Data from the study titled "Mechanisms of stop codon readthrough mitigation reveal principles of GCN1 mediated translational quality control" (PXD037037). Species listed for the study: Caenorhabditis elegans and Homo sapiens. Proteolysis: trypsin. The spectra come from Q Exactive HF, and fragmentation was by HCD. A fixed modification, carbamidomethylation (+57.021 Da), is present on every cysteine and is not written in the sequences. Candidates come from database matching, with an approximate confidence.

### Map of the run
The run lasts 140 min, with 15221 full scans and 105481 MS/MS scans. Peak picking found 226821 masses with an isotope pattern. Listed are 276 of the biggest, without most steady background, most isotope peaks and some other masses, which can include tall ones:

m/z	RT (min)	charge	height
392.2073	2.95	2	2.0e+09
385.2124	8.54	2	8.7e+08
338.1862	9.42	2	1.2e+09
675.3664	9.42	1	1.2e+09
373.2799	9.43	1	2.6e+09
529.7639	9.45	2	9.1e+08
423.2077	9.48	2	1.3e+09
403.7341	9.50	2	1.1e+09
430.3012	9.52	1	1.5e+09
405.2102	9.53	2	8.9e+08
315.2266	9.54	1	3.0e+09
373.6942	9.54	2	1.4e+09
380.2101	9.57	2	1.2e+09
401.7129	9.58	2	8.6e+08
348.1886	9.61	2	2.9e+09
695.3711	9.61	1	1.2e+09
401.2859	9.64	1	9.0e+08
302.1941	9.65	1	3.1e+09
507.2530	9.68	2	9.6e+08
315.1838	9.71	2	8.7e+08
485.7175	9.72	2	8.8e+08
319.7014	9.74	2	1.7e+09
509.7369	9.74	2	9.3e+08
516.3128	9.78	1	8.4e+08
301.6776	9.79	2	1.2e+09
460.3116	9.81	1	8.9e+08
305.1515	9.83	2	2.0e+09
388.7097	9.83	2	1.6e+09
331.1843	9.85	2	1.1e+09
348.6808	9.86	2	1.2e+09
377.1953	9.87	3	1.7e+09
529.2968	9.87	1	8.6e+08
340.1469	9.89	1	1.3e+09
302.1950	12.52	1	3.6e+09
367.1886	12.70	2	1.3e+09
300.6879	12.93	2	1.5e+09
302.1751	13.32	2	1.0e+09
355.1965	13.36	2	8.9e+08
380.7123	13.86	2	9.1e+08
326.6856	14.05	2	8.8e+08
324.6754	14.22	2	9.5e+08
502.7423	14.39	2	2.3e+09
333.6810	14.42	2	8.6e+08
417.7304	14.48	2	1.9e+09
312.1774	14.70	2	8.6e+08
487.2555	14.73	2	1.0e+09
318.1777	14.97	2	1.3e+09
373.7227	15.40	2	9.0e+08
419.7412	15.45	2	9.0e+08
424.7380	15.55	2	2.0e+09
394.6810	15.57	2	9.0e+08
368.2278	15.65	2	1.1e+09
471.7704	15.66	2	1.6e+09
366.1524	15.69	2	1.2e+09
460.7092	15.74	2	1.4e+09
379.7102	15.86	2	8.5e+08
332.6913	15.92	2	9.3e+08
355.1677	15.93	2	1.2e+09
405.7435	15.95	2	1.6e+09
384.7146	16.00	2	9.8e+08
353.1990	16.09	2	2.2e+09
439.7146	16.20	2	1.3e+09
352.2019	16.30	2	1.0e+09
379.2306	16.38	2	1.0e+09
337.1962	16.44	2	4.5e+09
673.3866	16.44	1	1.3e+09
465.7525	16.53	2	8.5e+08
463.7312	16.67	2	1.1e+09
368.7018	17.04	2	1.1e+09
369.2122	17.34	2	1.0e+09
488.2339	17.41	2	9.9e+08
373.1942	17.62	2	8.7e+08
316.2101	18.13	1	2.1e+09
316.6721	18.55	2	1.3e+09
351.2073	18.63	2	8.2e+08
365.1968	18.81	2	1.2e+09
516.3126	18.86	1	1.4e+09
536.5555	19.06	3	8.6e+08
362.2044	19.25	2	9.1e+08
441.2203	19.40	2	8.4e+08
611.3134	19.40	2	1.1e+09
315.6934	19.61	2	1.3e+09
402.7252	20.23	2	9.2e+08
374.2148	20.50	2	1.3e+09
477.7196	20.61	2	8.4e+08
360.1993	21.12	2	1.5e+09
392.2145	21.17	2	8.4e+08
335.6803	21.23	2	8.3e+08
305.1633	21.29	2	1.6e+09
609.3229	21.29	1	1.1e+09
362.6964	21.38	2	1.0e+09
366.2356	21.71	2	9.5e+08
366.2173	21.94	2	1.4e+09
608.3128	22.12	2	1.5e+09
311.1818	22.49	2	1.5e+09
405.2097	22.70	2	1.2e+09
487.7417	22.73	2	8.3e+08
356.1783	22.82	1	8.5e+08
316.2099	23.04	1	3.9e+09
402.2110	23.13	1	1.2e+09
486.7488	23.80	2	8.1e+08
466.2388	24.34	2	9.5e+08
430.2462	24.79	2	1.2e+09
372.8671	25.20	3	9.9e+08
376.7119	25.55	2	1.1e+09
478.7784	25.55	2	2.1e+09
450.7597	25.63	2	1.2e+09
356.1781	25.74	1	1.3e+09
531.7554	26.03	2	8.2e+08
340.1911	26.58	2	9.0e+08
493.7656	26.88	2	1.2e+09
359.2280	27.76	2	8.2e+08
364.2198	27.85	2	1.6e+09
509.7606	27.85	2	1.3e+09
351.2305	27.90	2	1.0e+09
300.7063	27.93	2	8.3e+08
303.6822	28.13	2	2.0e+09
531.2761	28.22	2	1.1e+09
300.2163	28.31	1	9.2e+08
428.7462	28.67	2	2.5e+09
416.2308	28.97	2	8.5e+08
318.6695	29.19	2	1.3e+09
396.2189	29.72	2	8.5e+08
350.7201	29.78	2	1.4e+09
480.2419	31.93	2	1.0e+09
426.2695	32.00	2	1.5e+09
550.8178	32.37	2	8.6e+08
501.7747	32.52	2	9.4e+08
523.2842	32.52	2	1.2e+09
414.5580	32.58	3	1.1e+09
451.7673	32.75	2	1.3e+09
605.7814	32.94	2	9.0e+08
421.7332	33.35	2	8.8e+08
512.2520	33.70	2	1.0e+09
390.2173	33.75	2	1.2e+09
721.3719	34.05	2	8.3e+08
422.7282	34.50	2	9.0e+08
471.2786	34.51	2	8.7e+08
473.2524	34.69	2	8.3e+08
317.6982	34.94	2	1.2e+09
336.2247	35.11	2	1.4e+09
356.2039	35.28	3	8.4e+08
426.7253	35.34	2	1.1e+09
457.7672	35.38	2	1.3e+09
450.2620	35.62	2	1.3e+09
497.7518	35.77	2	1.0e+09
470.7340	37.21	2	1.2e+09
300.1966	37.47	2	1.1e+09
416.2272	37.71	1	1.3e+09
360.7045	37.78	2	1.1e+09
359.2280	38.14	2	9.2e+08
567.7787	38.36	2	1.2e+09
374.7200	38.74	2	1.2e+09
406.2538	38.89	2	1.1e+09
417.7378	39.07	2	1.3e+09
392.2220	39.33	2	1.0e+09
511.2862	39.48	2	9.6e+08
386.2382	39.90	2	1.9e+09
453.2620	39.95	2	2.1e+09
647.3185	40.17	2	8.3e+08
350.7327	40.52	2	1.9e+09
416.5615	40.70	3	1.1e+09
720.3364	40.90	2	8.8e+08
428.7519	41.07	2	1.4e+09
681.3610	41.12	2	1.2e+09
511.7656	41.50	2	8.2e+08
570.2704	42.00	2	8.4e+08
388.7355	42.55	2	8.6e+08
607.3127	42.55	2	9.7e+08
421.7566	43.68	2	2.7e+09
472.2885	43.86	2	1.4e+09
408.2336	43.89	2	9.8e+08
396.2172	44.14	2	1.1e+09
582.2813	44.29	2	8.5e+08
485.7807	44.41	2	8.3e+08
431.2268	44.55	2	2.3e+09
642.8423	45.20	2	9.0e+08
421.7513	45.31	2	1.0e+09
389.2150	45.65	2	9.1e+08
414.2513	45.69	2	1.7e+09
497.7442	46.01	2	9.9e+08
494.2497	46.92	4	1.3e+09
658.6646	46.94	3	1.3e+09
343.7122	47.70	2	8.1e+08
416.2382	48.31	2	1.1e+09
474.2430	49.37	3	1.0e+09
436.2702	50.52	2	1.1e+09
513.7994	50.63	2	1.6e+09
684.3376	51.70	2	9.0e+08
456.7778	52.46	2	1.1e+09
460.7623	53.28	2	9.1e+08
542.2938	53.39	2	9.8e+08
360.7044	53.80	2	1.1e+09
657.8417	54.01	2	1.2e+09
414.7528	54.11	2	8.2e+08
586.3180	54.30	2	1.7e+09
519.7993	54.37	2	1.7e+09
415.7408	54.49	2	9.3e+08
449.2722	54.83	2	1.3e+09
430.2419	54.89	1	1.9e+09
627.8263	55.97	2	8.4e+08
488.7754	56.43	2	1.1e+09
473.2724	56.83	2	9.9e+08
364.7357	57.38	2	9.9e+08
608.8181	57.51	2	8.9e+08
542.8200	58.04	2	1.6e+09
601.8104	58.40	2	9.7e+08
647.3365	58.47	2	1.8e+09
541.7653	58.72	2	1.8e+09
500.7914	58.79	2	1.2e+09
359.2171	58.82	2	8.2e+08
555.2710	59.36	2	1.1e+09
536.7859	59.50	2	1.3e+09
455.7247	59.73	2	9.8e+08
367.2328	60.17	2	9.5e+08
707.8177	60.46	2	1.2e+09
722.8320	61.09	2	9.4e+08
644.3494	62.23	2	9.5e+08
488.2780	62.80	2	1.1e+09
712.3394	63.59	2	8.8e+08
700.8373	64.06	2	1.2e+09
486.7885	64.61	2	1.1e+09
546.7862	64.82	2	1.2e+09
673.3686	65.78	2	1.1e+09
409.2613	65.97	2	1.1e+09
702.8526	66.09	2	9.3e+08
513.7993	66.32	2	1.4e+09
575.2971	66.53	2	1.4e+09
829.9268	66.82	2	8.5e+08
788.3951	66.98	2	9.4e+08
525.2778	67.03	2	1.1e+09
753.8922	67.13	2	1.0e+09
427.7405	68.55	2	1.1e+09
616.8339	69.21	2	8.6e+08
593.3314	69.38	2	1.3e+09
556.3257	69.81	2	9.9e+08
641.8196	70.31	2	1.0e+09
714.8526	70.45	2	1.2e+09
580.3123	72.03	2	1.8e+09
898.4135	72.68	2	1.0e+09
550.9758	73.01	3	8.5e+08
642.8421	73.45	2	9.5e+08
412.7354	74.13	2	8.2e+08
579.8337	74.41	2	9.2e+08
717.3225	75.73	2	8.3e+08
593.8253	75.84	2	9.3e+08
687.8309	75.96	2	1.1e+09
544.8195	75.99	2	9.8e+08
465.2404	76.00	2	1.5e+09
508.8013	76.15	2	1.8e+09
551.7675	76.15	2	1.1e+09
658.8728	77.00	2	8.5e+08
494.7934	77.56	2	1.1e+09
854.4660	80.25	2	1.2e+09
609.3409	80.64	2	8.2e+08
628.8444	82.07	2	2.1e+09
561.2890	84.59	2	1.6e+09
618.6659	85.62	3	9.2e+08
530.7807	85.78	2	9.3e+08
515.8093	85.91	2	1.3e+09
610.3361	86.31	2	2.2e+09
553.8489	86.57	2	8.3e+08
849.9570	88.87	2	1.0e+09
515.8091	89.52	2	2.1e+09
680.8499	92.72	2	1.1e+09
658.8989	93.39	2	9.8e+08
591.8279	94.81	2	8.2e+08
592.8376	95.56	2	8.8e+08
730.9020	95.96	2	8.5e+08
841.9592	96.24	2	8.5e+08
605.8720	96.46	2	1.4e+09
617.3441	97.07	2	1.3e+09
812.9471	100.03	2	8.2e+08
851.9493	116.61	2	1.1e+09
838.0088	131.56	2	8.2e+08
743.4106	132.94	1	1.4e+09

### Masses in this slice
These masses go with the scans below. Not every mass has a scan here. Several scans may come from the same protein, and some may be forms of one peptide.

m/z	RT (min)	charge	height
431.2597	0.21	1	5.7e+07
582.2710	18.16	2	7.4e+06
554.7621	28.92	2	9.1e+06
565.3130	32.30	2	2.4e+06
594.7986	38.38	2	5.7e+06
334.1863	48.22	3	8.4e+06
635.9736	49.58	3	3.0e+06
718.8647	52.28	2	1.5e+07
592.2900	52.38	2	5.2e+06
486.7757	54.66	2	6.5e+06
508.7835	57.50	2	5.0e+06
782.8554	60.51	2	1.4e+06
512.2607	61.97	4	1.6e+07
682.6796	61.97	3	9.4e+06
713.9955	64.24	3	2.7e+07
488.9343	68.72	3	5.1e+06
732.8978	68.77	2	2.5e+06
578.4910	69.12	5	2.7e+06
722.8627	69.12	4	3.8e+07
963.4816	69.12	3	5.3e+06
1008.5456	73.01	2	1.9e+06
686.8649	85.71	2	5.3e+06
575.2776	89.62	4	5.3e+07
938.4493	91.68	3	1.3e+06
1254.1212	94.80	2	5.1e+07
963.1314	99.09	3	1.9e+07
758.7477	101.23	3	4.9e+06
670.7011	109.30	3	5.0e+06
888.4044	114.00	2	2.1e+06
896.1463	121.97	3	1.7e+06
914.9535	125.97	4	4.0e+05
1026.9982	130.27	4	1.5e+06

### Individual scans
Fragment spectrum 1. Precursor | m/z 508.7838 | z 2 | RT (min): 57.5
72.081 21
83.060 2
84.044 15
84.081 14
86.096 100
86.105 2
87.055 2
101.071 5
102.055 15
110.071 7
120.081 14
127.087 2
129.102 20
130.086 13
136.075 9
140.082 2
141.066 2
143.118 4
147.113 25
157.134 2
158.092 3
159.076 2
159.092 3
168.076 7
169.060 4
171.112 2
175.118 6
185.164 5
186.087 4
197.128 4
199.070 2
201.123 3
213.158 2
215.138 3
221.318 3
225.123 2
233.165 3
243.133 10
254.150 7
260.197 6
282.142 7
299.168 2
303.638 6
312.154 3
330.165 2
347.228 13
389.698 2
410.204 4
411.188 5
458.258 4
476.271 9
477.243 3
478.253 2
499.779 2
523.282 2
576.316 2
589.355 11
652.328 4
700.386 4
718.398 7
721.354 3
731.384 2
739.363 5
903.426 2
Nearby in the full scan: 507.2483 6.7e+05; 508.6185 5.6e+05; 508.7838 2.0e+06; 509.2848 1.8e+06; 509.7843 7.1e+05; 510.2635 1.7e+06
Peptide call: QGLEIESLK (0.99)
Source protein: Golgin subfamily B member 1 (GOLGB1, Q14789, Homo sapiens)
What each peak is: immonium E-H2O 84.044 | immonium K-NH3 84.081 | immonium L/I 86.096 | a1 101.071 | immonium E 102.055 | y1-H2O 129.102 | y1-NH3 130.086 | internal GL-CO 143.118 | y1 147.113 | a2 158.092 | b2-H2O 168.076 | b2-NH3 169.060 | internal GL 171.112 | b2 186.087 | internal SL 201.123 | internal LE-CO 215.138 | internal LE-H2O 225.123 | internal LE 243.133 | y2 260.197 | b3-NH3 282.142 | b3 299.168 | internal IES-H2O 312.154 | internal IES 330.165 | y3 347.228 | b4-H2O 410.204 | b4-NH3 411.188 | y4-H2O 458.258 | y4 476.271 | p-H2O^2+ 499.779 | b5-H2O 523.282 | y5 589.355 | b6-H2O 652.328 | y6-H2O 700.386 | y6 718.398 | b7-H2O 739.363

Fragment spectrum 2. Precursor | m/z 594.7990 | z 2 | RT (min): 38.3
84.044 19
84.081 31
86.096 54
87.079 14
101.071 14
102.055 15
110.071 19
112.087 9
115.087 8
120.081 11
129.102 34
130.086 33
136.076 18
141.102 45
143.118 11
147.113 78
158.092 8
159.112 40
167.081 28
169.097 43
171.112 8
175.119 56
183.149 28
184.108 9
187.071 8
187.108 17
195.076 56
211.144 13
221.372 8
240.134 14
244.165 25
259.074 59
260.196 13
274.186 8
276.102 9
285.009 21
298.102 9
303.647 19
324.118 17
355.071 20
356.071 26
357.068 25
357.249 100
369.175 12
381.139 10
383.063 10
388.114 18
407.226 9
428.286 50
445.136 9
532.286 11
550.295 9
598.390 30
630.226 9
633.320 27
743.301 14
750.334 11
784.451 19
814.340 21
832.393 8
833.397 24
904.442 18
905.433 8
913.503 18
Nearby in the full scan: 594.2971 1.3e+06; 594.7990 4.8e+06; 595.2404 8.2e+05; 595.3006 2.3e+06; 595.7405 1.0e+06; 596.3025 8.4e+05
Peptide call: QM(+15.99)EGEGIAPIK (0.99)
Source protein: Golgin subfamily B member 1 (GOLGB1, Q14789, Homo sapiens)
What each peak is: immonium E-H2O 84.044 | immonium K-NH3 84.081 | immonium L/I 86.096 | a1 101.071 | immonium E 102.055 | y1-H2O 129.102 | y1-NH3 130.086 | y1 147.113 | b2-NH3 259.074 | y2 260.196 | b2 276.102 | y3 357.249 | b3-NH3 388.114 | y4 428.286 | b4-NH3 445.136 | y6 598.390 | b7-H2O 743.301 | y8 784.451 | b8-H2O 814.340 | y9 913.503

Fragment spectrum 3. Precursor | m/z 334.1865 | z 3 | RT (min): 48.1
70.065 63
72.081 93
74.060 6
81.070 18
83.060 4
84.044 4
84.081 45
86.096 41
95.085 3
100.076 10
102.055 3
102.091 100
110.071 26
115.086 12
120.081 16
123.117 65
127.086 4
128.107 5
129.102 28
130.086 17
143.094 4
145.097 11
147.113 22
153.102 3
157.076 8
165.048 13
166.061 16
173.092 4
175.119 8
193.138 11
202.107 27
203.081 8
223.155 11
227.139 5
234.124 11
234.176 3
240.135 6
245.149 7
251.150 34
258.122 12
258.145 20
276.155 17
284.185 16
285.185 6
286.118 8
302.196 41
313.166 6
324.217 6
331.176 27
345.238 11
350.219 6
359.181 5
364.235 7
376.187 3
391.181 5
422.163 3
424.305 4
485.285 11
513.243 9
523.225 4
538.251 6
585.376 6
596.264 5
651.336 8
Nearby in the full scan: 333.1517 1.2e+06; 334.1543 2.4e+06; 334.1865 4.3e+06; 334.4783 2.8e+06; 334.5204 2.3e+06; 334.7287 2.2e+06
Peptide call: VIHLFDEK (0.99)
Source protein: Translation initiation factor IF-3, mitochondrial (MTIF3, Q9H2K0, Homo sapiens)
What each peak is: immonium V 72.081 | y1^2+ 74.060 | immonium E-H2O 84.044 | immonium K-NH3 84.081 | immonium L/I 86.096 | immonium E 102.055 | immonium H 110.071 | immonium F 120.081 | y1-H2O 129.102 | y1-NH3 130.086 | y1 147.113 | y2-H2O 258.145 | y2 276.155 | b3 350.219 | internal IHL 364.235 | internal LFD 376.187 | y3 391.181 | internal HLFD 513.243 | y4 538.251 | y5 651.336

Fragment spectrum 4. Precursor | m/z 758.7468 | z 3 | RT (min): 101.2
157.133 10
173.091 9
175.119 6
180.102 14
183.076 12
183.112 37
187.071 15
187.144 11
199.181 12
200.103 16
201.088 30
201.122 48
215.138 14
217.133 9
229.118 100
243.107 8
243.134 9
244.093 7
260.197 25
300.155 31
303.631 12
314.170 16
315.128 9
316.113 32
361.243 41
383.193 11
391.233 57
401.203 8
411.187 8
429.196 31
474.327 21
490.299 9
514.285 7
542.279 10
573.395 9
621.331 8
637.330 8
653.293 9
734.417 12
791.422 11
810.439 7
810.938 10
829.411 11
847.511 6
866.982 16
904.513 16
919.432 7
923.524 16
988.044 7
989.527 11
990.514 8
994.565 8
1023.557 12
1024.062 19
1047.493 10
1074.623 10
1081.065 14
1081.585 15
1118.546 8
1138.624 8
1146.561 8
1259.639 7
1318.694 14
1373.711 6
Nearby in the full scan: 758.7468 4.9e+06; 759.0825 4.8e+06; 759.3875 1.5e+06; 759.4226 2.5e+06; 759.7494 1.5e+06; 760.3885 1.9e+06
Peptide call: LDAELIQYREDLNQVITIK (0.99)
Source protein: Golgin subfamily B member 1 (GOLGB1, Q14789, Homo sapiens)
What each peak is: a2 201.122 | b2 229.118 | y2 260.197 | b3 300.155 | internal AEL 314.170 | internal DAE 316.113 | y3 361.243 | a4 401.203 | b4-H2O 411.187 | b4 429.196 | y4 474.327 | a5 514.285 | b5 542.279 | y5 573.395 | y13^2+ 810.439 | y13^2+ iso1 810.938 | y14^2+ 866.982 | y15^2+ 923.524 | y16^2+ 988.044 | y17^2+ 1023.557 | y17^2+ iso1 1024.062
Likely also present: AQDEGLLSDVVPFK [z=2] - b2 200.103 | b3 315.128 | y3 391.233 | y4 490.299 | y7 791.422 | y8 904.513 | y10 1074.623

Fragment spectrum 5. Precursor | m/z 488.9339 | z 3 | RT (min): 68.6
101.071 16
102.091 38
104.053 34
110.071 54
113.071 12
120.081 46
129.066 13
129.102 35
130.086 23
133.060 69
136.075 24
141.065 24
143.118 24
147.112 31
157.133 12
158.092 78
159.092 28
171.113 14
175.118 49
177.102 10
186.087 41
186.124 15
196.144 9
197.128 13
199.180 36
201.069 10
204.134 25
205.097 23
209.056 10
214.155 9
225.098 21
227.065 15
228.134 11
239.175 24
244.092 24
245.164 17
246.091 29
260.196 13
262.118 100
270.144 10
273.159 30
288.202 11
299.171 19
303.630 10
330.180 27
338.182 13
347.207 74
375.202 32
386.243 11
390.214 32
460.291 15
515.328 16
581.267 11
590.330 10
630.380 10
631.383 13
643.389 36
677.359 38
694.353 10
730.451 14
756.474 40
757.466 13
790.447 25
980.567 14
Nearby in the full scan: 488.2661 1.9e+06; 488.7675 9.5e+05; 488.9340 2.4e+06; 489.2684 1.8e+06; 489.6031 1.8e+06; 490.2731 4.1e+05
Peptide call: DQQLSHLQNLIR (0.99)
Source protein: Golgin subfamily B member 1 (GOLGB1, Q14789, Homo sapiens)
What each peak is: immonium Q 101.071 | immonium H 110.071 | y1-NH3 158.092 | y1 175.118 | b2-NH3 227.065 | b2 244.092 | y2 288.202 | internal LSH 338.182 | y4 515.328 | y5 643.389 | y6 756.474 | y8 980.567

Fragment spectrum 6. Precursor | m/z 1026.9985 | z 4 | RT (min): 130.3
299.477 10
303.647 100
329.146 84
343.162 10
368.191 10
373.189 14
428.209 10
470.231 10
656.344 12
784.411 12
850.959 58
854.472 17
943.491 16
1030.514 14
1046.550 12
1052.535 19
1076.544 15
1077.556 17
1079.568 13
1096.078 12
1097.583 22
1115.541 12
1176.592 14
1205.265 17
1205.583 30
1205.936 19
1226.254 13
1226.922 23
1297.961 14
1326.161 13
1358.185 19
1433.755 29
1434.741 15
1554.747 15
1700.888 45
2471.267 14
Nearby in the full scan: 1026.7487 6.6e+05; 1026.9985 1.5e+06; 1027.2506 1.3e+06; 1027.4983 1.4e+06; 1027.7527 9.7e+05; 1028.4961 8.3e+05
Peptide call: NVDVSENEMEEIFHQILQTM(+15.99)PGIATFSSRPQAVQGGK picked at isotope +1 (0.30); alternatively NVDVSENEM(+15.99)EEIFHQILQTMPGIATFSSRPQAVQGGK picked at isotope +1 (0.25)
The doubt is over which residue is modified.
Source protein: Translation initiation factor IF-3, mitochondrial (MTIF3, Q9H2K0, Homo sapiens), if the peptide is right
What each peak is (first sequence): b3 329.146 | b4 428.209 | y8 784.411 | y17^2+ 850.959 | y26^3+ 943.491 | y20-NH3^2+ 1030.514 | y11-NH3 1097.583 | y33^3+ 1226.254 | y25^2+ 1358.185 | y14 1433.755 | y17 1700.888

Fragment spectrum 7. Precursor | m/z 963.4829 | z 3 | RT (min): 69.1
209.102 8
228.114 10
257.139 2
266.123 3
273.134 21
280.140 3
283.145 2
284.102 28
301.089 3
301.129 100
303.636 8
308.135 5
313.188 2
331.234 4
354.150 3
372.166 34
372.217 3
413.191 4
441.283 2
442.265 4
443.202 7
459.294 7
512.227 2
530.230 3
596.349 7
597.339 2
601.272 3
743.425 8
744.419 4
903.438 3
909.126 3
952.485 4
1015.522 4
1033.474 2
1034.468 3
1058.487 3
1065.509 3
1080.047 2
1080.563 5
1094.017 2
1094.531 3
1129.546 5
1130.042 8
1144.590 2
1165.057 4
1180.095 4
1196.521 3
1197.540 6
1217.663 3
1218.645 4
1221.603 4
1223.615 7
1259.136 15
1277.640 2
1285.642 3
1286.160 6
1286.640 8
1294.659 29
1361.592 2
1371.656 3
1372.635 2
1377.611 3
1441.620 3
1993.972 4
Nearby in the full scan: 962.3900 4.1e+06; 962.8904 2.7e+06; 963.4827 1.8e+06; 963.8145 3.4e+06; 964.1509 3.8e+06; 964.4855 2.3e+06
Peptide call: YHAASAEEQATIERNPYTIFHQALK (0.99)
Source protein: Small ribosomal subunit protein uS7m (MRPS7, Q9Y2R9, Homo sapiens)
What each peak is: internal HA 209.102 | internal HQ 266.123 | a2 273.134 | internal HAA 280.140 | b2 301.129 | internal QAL 313.188 | y3 331.234 | b3-H2O 354.150 | b3 372.166 | y6^2+ 372.217 | internal FHQ 413.191 | y4-H2O 441.283 | y4-NH3 442.265 | b4 443.202 | y4 459.294 | b5-H2O 512.227 | b5 530.230 | y5 596.349 | b6 601.272 | y6 743.425 | y12^2+ 744.419 | y24^3+ 909.126 | y18^2+ 1080.047 | y19^2+ 1144.590 | y20^2+ 1180.095 | y10 1217.663 | y21^2+ 1223.615 | y22^2+ 1259.136 | y23-H2O^2+ 1285.642 | y23-NH3^2+ 1286.160 | y23^2+ 1294.659 | b24^2+ 1371.656

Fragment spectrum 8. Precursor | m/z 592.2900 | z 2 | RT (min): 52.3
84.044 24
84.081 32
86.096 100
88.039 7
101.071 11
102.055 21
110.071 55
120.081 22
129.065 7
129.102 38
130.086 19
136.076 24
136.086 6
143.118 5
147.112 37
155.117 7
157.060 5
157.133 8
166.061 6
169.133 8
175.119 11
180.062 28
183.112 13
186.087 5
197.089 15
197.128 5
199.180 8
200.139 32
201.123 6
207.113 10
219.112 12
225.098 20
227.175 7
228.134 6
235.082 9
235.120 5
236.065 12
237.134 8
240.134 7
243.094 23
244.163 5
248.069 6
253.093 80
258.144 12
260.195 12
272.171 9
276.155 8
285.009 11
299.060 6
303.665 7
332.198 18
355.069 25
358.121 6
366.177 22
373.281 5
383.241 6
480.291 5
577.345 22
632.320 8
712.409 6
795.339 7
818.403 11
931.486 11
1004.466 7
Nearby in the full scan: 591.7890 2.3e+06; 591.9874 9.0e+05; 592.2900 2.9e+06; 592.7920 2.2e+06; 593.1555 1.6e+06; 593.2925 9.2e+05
Peptide call: DHLWNELEK (0.99)
Source protein: Golgin subfamily B member 1 (GOLGB1, Q14789, Homo sapiens)
What each peak is: immonium E-H2O 84.044 | immonium K-NH3 84.081 | immonium L/I 86.096 | a1 88.039 | immonium E 102.055 | immonium H 110.071 | y1-H2O 129.102 | y1-NH3 130.086 | y1 147.112 | a2 225.098 | b2-H2O 235.082 | b2 253.093 | y2-H2O 258.144 | y2 276.155 | b3 366.177 | y5 632.320 | b6 795.339 | y6 818.403 | y7 931.486

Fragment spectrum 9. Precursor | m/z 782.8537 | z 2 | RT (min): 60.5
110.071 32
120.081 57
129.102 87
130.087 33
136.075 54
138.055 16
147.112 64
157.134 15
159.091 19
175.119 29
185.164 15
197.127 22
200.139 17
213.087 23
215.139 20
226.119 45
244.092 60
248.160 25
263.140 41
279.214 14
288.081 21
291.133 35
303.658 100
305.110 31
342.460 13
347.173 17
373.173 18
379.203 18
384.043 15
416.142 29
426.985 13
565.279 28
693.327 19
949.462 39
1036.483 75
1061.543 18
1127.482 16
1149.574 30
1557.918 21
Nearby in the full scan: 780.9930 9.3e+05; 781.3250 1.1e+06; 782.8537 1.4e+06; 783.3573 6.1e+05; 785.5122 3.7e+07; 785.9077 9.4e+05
Peptide call: GDDQLSGAQQWMTK (0.99)
Source protein: Proline-rich protein PRCC (PRCC, Q92733, Homo sapiens)
What each peak is: y1-H2O 129.102 | y1-NH3 130.087 | y1 147.112 | immonium W 159.091 | y2 248.160 | b3 288.081 | y3 379.203 | b4 416.142 | y4 565.279 | y5 693.327 | y8 949.462 | y9 1036.483 | y10 1149.574

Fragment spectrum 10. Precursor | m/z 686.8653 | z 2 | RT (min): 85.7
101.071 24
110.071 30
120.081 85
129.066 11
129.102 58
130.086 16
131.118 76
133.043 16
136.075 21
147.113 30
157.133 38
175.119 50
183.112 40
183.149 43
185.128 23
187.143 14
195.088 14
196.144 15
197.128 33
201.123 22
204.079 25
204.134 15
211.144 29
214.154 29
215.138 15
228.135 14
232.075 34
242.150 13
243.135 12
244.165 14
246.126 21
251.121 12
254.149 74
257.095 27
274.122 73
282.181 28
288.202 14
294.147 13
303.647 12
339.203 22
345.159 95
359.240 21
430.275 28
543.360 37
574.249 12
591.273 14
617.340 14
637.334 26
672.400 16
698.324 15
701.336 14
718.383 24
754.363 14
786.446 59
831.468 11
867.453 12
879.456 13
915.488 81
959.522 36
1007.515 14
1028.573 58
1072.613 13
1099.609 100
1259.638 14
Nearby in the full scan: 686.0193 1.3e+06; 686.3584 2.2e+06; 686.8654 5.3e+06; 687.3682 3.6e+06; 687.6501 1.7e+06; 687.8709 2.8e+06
Peptide call: ICALENELAALR (0.99)
Source protein: Mitochondrial fission regulator 1 (MTFR1, Q15390, Homo sapiens)
What each peak is: immonium C(cam) 133.043 | y1 175.119 | a2 246.126 | b2 274.122 | y2 288.202 | b3 345.159 | y3 359.240 | y4 430.275 | y5 543.360 | y6 672.400 | y7 786.446 | y8 915.488 | y9 1028.573 | y10 1099.609 | y11 1259.638

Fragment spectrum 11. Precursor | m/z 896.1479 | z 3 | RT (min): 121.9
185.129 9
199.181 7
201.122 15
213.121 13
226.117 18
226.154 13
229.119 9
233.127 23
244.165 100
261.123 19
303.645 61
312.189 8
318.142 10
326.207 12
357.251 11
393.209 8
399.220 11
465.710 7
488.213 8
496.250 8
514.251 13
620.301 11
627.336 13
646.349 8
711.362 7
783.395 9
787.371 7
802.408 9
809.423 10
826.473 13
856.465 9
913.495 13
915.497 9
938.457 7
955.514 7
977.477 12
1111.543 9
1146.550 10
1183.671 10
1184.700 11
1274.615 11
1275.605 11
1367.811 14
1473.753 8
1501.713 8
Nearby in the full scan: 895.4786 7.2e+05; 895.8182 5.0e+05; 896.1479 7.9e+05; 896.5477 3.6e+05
Peptide call: YPGAFDRPELQQVTVDGLEVLIPK picked at isotope +2 (0.90)
Source protein: Ribitol-5-phosphate transferase FKTN (FKTN, O75072, Homo sapiens)
What each peak is: internal PGA 226.117 | y2-H2O 226.154 | a2 233.127 | y2 244.165 | b2 261.123 | b3 318.142 | y3 357.251 | internal GLEV 399.220 | internal PGAFD 488.213 | y15^2+ 826.473 | b10 1146.550 | y11 1183.671 | b11 1274.615

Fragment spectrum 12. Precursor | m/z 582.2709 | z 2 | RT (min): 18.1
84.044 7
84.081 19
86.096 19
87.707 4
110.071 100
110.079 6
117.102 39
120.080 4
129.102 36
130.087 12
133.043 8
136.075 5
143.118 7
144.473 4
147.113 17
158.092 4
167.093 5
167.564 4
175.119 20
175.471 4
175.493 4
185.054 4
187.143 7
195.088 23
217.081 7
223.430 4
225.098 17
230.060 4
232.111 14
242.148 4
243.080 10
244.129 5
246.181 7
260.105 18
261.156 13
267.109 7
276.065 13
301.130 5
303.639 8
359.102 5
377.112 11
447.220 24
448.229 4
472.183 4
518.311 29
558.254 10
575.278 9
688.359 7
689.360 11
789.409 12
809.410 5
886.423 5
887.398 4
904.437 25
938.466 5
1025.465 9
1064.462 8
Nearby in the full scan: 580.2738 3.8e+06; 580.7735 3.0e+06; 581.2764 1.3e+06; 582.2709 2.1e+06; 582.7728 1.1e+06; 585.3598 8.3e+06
Peptide call: VCDTLQGENK (0.99)
Source protein: Golgin subfamily B member 1 (GOLGB1, Q14789, Homo sapiens)
What each peak is: immonium E-H2O 84.044 | immonium K-NH3 84.081 | immonium L/I 86.096 | y1-H2O 129.102 | y1-NH3 130.087 | immonium C(cam) 133.043 | y1 147.113 | a2 232.111 | y2-NH3 244.129 | b2 260.105 | y2 261.156 | internal CDT-H2O 359.102 | internal CDT 377.112 | y4 447.220 | y5-NH3 558.254 | y5 575.278 | y6 688.359 | y7 789.409 | y8-H2O 886.423 | y8 904.437 | y9 1064.462

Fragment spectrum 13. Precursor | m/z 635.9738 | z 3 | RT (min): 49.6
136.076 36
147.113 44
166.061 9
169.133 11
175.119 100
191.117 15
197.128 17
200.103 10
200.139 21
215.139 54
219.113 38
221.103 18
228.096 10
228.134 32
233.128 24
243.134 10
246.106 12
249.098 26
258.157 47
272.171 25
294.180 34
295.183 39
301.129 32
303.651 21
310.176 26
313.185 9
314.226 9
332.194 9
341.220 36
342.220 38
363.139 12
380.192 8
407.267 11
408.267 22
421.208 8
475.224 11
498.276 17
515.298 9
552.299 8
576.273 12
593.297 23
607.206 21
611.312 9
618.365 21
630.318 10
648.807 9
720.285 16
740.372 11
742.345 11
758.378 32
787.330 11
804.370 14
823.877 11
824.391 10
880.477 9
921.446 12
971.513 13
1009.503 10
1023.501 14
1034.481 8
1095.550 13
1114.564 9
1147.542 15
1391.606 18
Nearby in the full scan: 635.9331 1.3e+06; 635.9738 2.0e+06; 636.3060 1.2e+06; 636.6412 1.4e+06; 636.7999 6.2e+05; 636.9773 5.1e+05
Peptide call: ELPRDFPYEEDSRPR (0.99)
Source protein: Splicing factor 45 (RBM17, Q96I25, Homo sapiens)
What each peak is: immonium Y 136.076 | y1 175.119 | a2 215.139 | b2 243.134 | y4^2+ 258.157 | y2 272.171 | y6^2+ 380.192 | y4-NH3 498.276 | y4 515.298 | b5-H2O 593.297 | b5 611.312 | b6-H2O 740.372 | y6-NH3 742.345 | b6 758.378 | y13-NH3^2+ 823.877 | b9 1147.542 | b11 1391.606

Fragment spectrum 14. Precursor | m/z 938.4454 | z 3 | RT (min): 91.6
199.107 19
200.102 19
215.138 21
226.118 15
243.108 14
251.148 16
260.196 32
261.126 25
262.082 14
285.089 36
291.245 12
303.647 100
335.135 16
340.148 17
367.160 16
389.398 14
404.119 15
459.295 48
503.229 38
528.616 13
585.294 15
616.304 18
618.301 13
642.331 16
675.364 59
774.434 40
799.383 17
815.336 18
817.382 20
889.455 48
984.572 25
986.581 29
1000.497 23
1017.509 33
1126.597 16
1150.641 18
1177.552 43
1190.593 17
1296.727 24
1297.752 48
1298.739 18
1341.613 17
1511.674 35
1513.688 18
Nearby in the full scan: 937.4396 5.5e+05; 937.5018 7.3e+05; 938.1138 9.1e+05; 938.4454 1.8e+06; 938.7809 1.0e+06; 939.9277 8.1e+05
Peptide call: LM(+15.99)NQLAELNGSIGNYCQDVTDAQIK picked at isotope +2 (0.45); alternatively LM(+15.99)NQLAELN(+0.98)GSIGNYCQDVTDAQIK picked at isotope +1 (0.40)
Either deamidation, or the instrument picked a heavier isotope.
Source protein: Golgin subfamily B member 1 (GOLGB1, Q14789, Homo sapiens)
What each peak is (first sequence): y2 260.196 | b2 261.126 | internal GNY 335.135 | internal CQD 404.119 | y4 459.295 | b4 503.229 | b5 616.304 | y6 675.364 | y7 774.434 | y8 889.455 | y9-NH3 1000.497 | y9 1017.509 | y10 1177.552 | y13 1511.674

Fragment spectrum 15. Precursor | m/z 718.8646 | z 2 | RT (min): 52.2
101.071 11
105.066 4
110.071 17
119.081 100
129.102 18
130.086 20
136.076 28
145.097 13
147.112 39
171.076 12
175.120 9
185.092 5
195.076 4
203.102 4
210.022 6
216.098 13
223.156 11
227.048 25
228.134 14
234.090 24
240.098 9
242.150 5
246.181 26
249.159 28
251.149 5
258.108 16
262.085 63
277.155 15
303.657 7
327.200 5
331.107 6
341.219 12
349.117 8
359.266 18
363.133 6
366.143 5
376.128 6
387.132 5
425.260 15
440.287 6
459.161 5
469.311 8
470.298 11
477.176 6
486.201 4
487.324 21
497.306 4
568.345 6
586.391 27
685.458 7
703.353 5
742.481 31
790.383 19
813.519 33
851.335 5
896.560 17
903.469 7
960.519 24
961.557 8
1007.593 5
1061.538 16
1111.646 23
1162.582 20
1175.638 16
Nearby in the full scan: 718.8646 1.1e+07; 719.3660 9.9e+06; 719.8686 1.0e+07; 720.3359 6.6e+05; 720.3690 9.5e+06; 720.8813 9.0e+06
Peptide call: TCSQM(+15.99)AGVVQLVK (0.99)
Source protein: Mitochondrial potassium channel (CCDC51, Q96ER9, Homo sapiens)
What each peak is: immonium Q 101.071 | y1-H2O 129.102 | y1-NH3 130.086 | y1 147.112 | internal AGV 228.134 | a2 234.090 | y2 246.181 | b2 262.085 | internal VVQ 327.200 | b3-H2O 331.107 | internal VQL 341.219 | b3 349.117 | y3 359.266 | internal SQM(+15.99) 363.133 | internal CSQ 376.128 | internal VVQL 440.287 | b4-H2O 459.161 | y4-H2O 469.311 | y4-NH3 470.298 | b4 477.176 | y4 487.324 | y5 586.391 | y6 685.458 | y7 742.481 | y8 813.519 | b8 851.335 | y9-CH4SO 896.560 | y11-CH4SO 1111.646 | y11 1175.638

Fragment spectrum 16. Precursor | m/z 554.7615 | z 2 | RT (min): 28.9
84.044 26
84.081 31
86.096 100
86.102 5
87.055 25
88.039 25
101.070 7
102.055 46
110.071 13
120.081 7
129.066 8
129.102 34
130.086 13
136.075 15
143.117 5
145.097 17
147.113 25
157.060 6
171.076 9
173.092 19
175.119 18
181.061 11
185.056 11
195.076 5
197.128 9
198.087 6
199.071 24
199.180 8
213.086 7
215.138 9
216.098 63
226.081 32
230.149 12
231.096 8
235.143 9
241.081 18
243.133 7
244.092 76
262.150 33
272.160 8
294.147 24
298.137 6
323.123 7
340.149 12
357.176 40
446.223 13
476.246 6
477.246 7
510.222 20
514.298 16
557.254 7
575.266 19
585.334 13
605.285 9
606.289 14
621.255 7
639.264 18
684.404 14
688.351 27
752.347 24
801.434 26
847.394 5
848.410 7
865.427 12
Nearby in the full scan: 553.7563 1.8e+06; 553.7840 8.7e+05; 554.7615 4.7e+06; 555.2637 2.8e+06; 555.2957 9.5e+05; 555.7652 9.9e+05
Peptide call: NELLESEM(+15.99)K (0.99)
Source protein: Golgin subfamily B member 1 (GOLGB1, Q14789, Homo sapiens)
What each peak is: immonium E-H2O 84.044 | immonium K-NH3 84.081 | immonium L/I 86.096 | a1 87.055 | immonium E 102.055 | y1-H2O 129.102 | y1-NH3 130.086 | y1 147.113 | internal EL-CO 215.138 | a2 216.098 | b2-H2O 226.081 | y2-CH4SO 230.149 | internal EL 243.133 | b2 244.092 | y2 294.147 | b3-NH3 340.149 | b3 357.176 | y4-CH4SO 446.223 | y4 510.222 | y5-CH4SO 575.266 | y5-H2O 621.255 | y5 639.264 | y6-CH4SO 688.351 | y6 752.347 | y7-CH4SO 801.434 | y7-NH3 848.410 | y7 865.427

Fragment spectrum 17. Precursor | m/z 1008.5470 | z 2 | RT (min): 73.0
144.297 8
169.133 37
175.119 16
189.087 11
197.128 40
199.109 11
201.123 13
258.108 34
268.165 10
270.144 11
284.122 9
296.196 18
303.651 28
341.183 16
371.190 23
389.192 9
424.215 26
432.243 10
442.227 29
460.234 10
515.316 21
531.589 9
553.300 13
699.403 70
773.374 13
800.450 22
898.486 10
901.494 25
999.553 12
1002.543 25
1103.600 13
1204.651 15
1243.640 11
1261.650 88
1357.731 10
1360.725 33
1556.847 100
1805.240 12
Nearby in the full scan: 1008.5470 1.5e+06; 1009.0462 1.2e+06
Peptide call: TSSLAPVVGTTTTTPSPSAIK (0.99)
Source protein: Proline-rich protein PRCC (PRCC, Q92733, Homo sapiens)
What each peak is: internal PV-CO 169.133 | b2 189.087 | internal PV 197.128 | internal SL 201.123 | b3-H2O 258.108 | internal APV 268.165 | internal PVV 296.196 | b4-H2O 371.190 | a5 432.243 | b5-H2O 442.227 | b5 460.234 | y5 515.316 | internal PSPSAI 553.300 | y7 699.403 | y8 800.450 | y9 901.494 | y10 1002.543 | y11 1103.600 | y12 1204.651 | y13-H2O 1243.640 | y13 1261.650 | y14 1360.725 | y16 1556.847

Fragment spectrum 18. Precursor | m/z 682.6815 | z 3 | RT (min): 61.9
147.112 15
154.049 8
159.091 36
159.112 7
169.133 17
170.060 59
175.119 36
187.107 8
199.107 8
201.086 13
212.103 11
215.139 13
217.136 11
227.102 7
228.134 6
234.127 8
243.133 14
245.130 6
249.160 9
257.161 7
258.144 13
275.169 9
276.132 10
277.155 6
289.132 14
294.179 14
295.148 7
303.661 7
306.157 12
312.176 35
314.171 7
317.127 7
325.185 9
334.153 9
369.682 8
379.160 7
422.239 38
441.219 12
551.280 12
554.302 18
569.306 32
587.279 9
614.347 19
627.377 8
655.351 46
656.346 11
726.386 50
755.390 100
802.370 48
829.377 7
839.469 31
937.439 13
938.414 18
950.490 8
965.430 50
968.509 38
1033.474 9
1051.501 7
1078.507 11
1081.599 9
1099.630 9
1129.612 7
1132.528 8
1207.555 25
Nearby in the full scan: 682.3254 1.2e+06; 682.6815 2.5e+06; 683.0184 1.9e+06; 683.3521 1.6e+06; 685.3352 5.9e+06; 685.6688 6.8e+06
Peptide call: VSREDSQYLELATLEHR (0.99)
Source protein: Mitochondrial potassium channel (CCDC51, Q96ER9, Homo sapiens)
What each peak is: a2 159.112 | y1 175.119 | b2 187.107 | y2-NH3 295.148 | y2 312.176 | internal ELA 314.171 | internal SQY 379.160 | y3 441.219 | y4 554.302 | b5 587.279 | y5 655.351 | y6 726.386 | b7 802.370 | y7 839.469 | a8 937.439 | b8 965.430 | y8 968.509 | b9 1078.507 | y9 1081.599 | b10 1207.555

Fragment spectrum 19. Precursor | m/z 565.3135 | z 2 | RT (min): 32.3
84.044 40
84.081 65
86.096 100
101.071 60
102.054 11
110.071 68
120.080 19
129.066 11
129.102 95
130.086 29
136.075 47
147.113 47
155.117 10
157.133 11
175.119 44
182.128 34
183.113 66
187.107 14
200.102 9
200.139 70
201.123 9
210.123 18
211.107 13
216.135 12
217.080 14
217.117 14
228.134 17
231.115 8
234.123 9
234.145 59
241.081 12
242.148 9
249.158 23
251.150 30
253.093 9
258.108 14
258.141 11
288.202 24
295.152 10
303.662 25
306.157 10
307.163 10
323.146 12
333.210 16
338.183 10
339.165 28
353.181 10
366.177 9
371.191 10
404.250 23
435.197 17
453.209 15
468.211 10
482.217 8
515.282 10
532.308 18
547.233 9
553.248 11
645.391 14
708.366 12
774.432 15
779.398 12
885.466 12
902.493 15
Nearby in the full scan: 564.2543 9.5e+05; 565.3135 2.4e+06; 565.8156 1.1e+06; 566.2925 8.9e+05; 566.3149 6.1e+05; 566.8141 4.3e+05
Peptide call: QVQELQAVSK (0.99)
Source protein: a variant or close relative of Golgin subfamily B member 1 (GOLGB1, Q14789, Homo sapiens)
What each peak is: immonium E-H2O 84.044 | immonium K-NH3 84.081 | immonium L/I 86.096 | a1 101.071 | immonium E 102.054 | y1-H2O 129.102 | y1-NH3 130.086 | y1 147.113 | internal VS 187.107 | internal QA 200.102 | a2 200.139 | b2-H2O 210.123 | b2-NH3 211.107 | y2-H2O 216.135 | y2-NH3 217.117 | b2 228.134 | y2 234.145 | internal LQ 242.148 | internal QE 258.108 | y5-NH3^2+ 258.141 | y3 333.210 | b3-H2O 338.183 | b3-NH3 339.165 | internal QEL-H2O 353.181 | internal QEL 371.191 | y4 404.250 | b4-NH3 468.211 | y5-NH3 515.282 | y5 532.308 | y6 645.391 | b6-H2O 708.366 | y7 774.432 | b7-H2O 779.398 | y8-NH3 885.466 | y8 902.493

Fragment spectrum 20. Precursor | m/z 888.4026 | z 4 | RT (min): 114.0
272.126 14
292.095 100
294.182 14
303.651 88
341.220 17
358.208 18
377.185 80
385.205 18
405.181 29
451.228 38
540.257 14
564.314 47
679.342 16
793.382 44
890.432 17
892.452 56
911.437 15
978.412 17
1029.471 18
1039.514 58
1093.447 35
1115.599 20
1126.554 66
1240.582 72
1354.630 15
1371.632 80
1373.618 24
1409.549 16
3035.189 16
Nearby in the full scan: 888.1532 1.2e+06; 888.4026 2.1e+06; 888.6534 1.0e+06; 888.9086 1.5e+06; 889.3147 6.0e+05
Peptide call: DALRDEYDDLSDLNAVQM(+15.99)ESVREWEMQFK picked at isotope +2 (0.35); alternatively DALRDEYDDLSDLNAVQMESVREWEM(+15.99)QFK picked at isotope +2 (0.20)
The doubt is over which residue is modified.
Source protein: Membrane-associated progesterone receptor component 2 (PGRMC2, O15173, Homo sapiens), if the peptide is right
What each peak is (first sequence): y2 294.182 | b8 978.412 | b9 1093.447

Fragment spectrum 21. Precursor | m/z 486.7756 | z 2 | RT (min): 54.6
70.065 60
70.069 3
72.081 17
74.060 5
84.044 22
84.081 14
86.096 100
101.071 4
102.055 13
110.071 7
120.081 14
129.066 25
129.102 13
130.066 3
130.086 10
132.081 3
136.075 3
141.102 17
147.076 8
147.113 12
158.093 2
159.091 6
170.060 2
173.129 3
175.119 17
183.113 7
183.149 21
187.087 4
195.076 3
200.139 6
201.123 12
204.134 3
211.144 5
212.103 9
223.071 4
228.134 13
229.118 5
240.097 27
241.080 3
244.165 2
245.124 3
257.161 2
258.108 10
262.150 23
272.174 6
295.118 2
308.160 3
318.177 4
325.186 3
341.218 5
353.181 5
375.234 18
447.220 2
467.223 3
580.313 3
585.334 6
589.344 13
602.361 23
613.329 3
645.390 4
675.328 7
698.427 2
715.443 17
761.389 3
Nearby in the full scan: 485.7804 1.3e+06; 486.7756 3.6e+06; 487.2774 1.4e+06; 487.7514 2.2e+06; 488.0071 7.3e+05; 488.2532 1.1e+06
Peptide call: EQLNLLSR (0.98)
Source protein: Golgin subfamily B member 1 (GOLGB1, Q14789, Homo sapiens)
What each peak is: immonium E-H2O 84.044 | immonium L/I 86.096 | immonium Q 101.071 | a1 102.055 | y1-NH3 158.093 | internal LS-CO 173.129 | y1 175.119 | internal LS-H2O 183.113 | internal LN-CO 200.139 | internal LS 201.123 | internal LN 228.134 | b2-H2O 240.097 | b2-NH3 241.080 | y2-NH3 245.124 | b2 258.108 | y2 262.150 | internal LNL 341.218 | b3-H2O 353.181 | y3 375.234 | b4-H2O 467.223 | b5-H2O 580.313 | y5-NH3 585.334 | y5 602.361 | y6 715.443

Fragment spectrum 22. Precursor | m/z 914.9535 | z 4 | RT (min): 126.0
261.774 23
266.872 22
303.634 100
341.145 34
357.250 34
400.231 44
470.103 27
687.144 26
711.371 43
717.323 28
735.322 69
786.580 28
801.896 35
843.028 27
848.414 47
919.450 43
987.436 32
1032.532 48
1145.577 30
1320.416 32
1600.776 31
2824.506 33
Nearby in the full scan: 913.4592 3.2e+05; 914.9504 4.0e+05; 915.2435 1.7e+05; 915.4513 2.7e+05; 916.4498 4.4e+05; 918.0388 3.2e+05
Peptide call: SAAHPGLVEPADGAMPSFLLEQGSM(+15.99)ILALSDTEQR picked at isotope +2 (0.30); alternatively SAAHPGLVEPADGAM(+15.99)PSFLLEQGSMILALSDTEQR picked at isotope +2 (0.30)
The doubt is over which residue is modified.
Source protein: Mitochondrial potassium channel (CCDC51, Q96ER9, Homo sapiens), if the peptide is right
What each peak is (first sequence): internal PADG 341.145 | y6-H2O 717.323 | y6 735.322 | y7 848.414 | y8 919.450 | y9 1032.532

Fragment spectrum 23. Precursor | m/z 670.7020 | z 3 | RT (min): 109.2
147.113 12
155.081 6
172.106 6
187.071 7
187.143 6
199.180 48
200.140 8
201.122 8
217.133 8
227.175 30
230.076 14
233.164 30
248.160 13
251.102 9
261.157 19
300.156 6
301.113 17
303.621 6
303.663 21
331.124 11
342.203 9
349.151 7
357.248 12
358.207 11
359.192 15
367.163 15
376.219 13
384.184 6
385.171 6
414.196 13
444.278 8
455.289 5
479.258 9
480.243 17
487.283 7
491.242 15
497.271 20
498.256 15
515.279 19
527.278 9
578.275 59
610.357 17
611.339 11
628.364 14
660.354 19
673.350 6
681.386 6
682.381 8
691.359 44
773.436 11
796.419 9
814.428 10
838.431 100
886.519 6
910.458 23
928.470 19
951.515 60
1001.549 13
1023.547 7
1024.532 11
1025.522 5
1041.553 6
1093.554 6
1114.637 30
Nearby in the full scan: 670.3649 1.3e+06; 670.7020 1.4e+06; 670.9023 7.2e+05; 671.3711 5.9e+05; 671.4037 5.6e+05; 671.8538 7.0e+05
Peptide call: LSSLNISLLTEMNWFLK picked at isotope +1 (0.30)
Source protein: DNA polymerase (rev-3, A0A0K3AUS7, Caenorhabditis elegans), if the peptide is right
What each peak is: y1 147.113 | b2 201.122 | a5 487.283 | b5-H2O 497.271 | b5-NH3 498.256 | b5 515.279 | b6-H2O 610.357 | b6-NH3 611.339 | b6 628.364 | y11^2+ 691.359 | y6 838.431

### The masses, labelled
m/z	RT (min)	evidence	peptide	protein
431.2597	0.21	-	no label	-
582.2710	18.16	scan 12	VCDTLQGENK	GOLGB1
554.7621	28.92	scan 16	NELLESEM(+15.99)K	GOLGB1
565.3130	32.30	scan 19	QVQELQAVSK	a variant or close relative of GOLGB1
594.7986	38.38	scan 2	QM(+15.99)EGEGIAPIK	GOLGB1
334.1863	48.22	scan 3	VIHLFDEK	MTIF3
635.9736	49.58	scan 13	ELPRDFPYEEDSRPR	RBM17
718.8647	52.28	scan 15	TCSQM(+15.99)AGVVQLVK	CCDC51
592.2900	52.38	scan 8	DHLWNELEK	GOLGB1
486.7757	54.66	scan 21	EQLNLLSR	GOLGB1
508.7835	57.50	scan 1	QGLEIESLK	GOLGB1
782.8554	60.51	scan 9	GDDQLSGAQQWMTK	PRCC
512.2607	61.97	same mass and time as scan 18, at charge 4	VSREDSQYLELATLEHR	CCDC51
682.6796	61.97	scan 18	VSREDSQYLELATLEHR	CCDC51
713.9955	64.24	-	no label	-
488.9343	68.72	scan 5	DQQLSHLQNLIR	GOLGB1
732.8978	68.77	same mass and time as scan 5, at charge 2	DQQLSHLQNLIR	GOLGB1
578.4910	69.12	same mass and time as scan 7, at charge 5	YHAASAEEQATIERNPYTIFHQALK	MRPS7
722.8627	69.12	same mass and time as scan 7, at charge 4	YHAASAEEQATIERNPYTIFHQALK	MRPS7
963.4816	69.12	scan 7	YHAASAEEQATIERNPYTIFHQALK	MRPS7
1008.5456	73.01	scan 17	TSSLAPVVGTTTTTPSPSAIK	PRCC
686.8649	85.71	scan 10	ICALENELAALR	MTFR1
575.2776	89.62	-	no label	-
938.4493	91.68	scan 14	LM(+15.99)NQLAELNGSIGNYCQDVTDAQIK picked at isotope +2 (uncertain)	GOLGB1
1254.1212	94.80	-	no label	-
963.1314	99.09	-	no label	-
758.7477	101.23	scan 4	LDAELIQYREDLNQVITIK	GOLGB1
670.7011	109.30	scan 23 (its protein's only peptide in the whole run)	LSSLNISLLTEMNWFLK picked at isotope +1 (only a guess)	rev-3, if the peptide is right (rests on one peptide)
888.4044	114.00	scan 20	DALRDEYDDLSDLNAVQM(+15.99)ESVREWEMQFK picked at isotope +2 (only a guess)	PGRMC2, if the peptide is right
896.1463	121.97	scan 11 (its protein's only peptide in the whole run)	YPGAFDRPELQQVTVDGLEVLIPK picked at isotope +2	FKTN (rests on one peptide)
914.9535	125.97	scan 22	SAAHPGLVEPADGAMPSFLLEQGSM(+15.99)ILALSDTEQR picked at isotope +2 (only a guess)	CCDC51, if the peptide is right
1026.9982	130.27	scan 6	NVDVSENEMEEIFHQILQTM(+15.99)PGIATFSSRPQAVQGGK picked at isotope +1 (only a guess)	MTIF3, if the peptide is right

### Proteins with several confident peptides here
- Scans 1, 2, 4, 5, 8, 12, 14, 16, 19 and 21: 10 peptides of Golgin subfamily B member 1 (GOLGB1, Q14789, Homo sapiens) or of its close relatives.
- Scans 9 and 17: 2 peptides of Proline-rich protein PRCC (PRCC, Q92733, Homo sapiens). These scans cover residues 226-246 and 415-428 of its 491 residues.
- Scans 15 and 18: 2 peptides of Mitochondrial potassium channel (CCDC51, Q96ER9, Homo sapiens). These scans cover residues 140-156 and 330-342 of its 411 residues. Scan 22 may belong here too.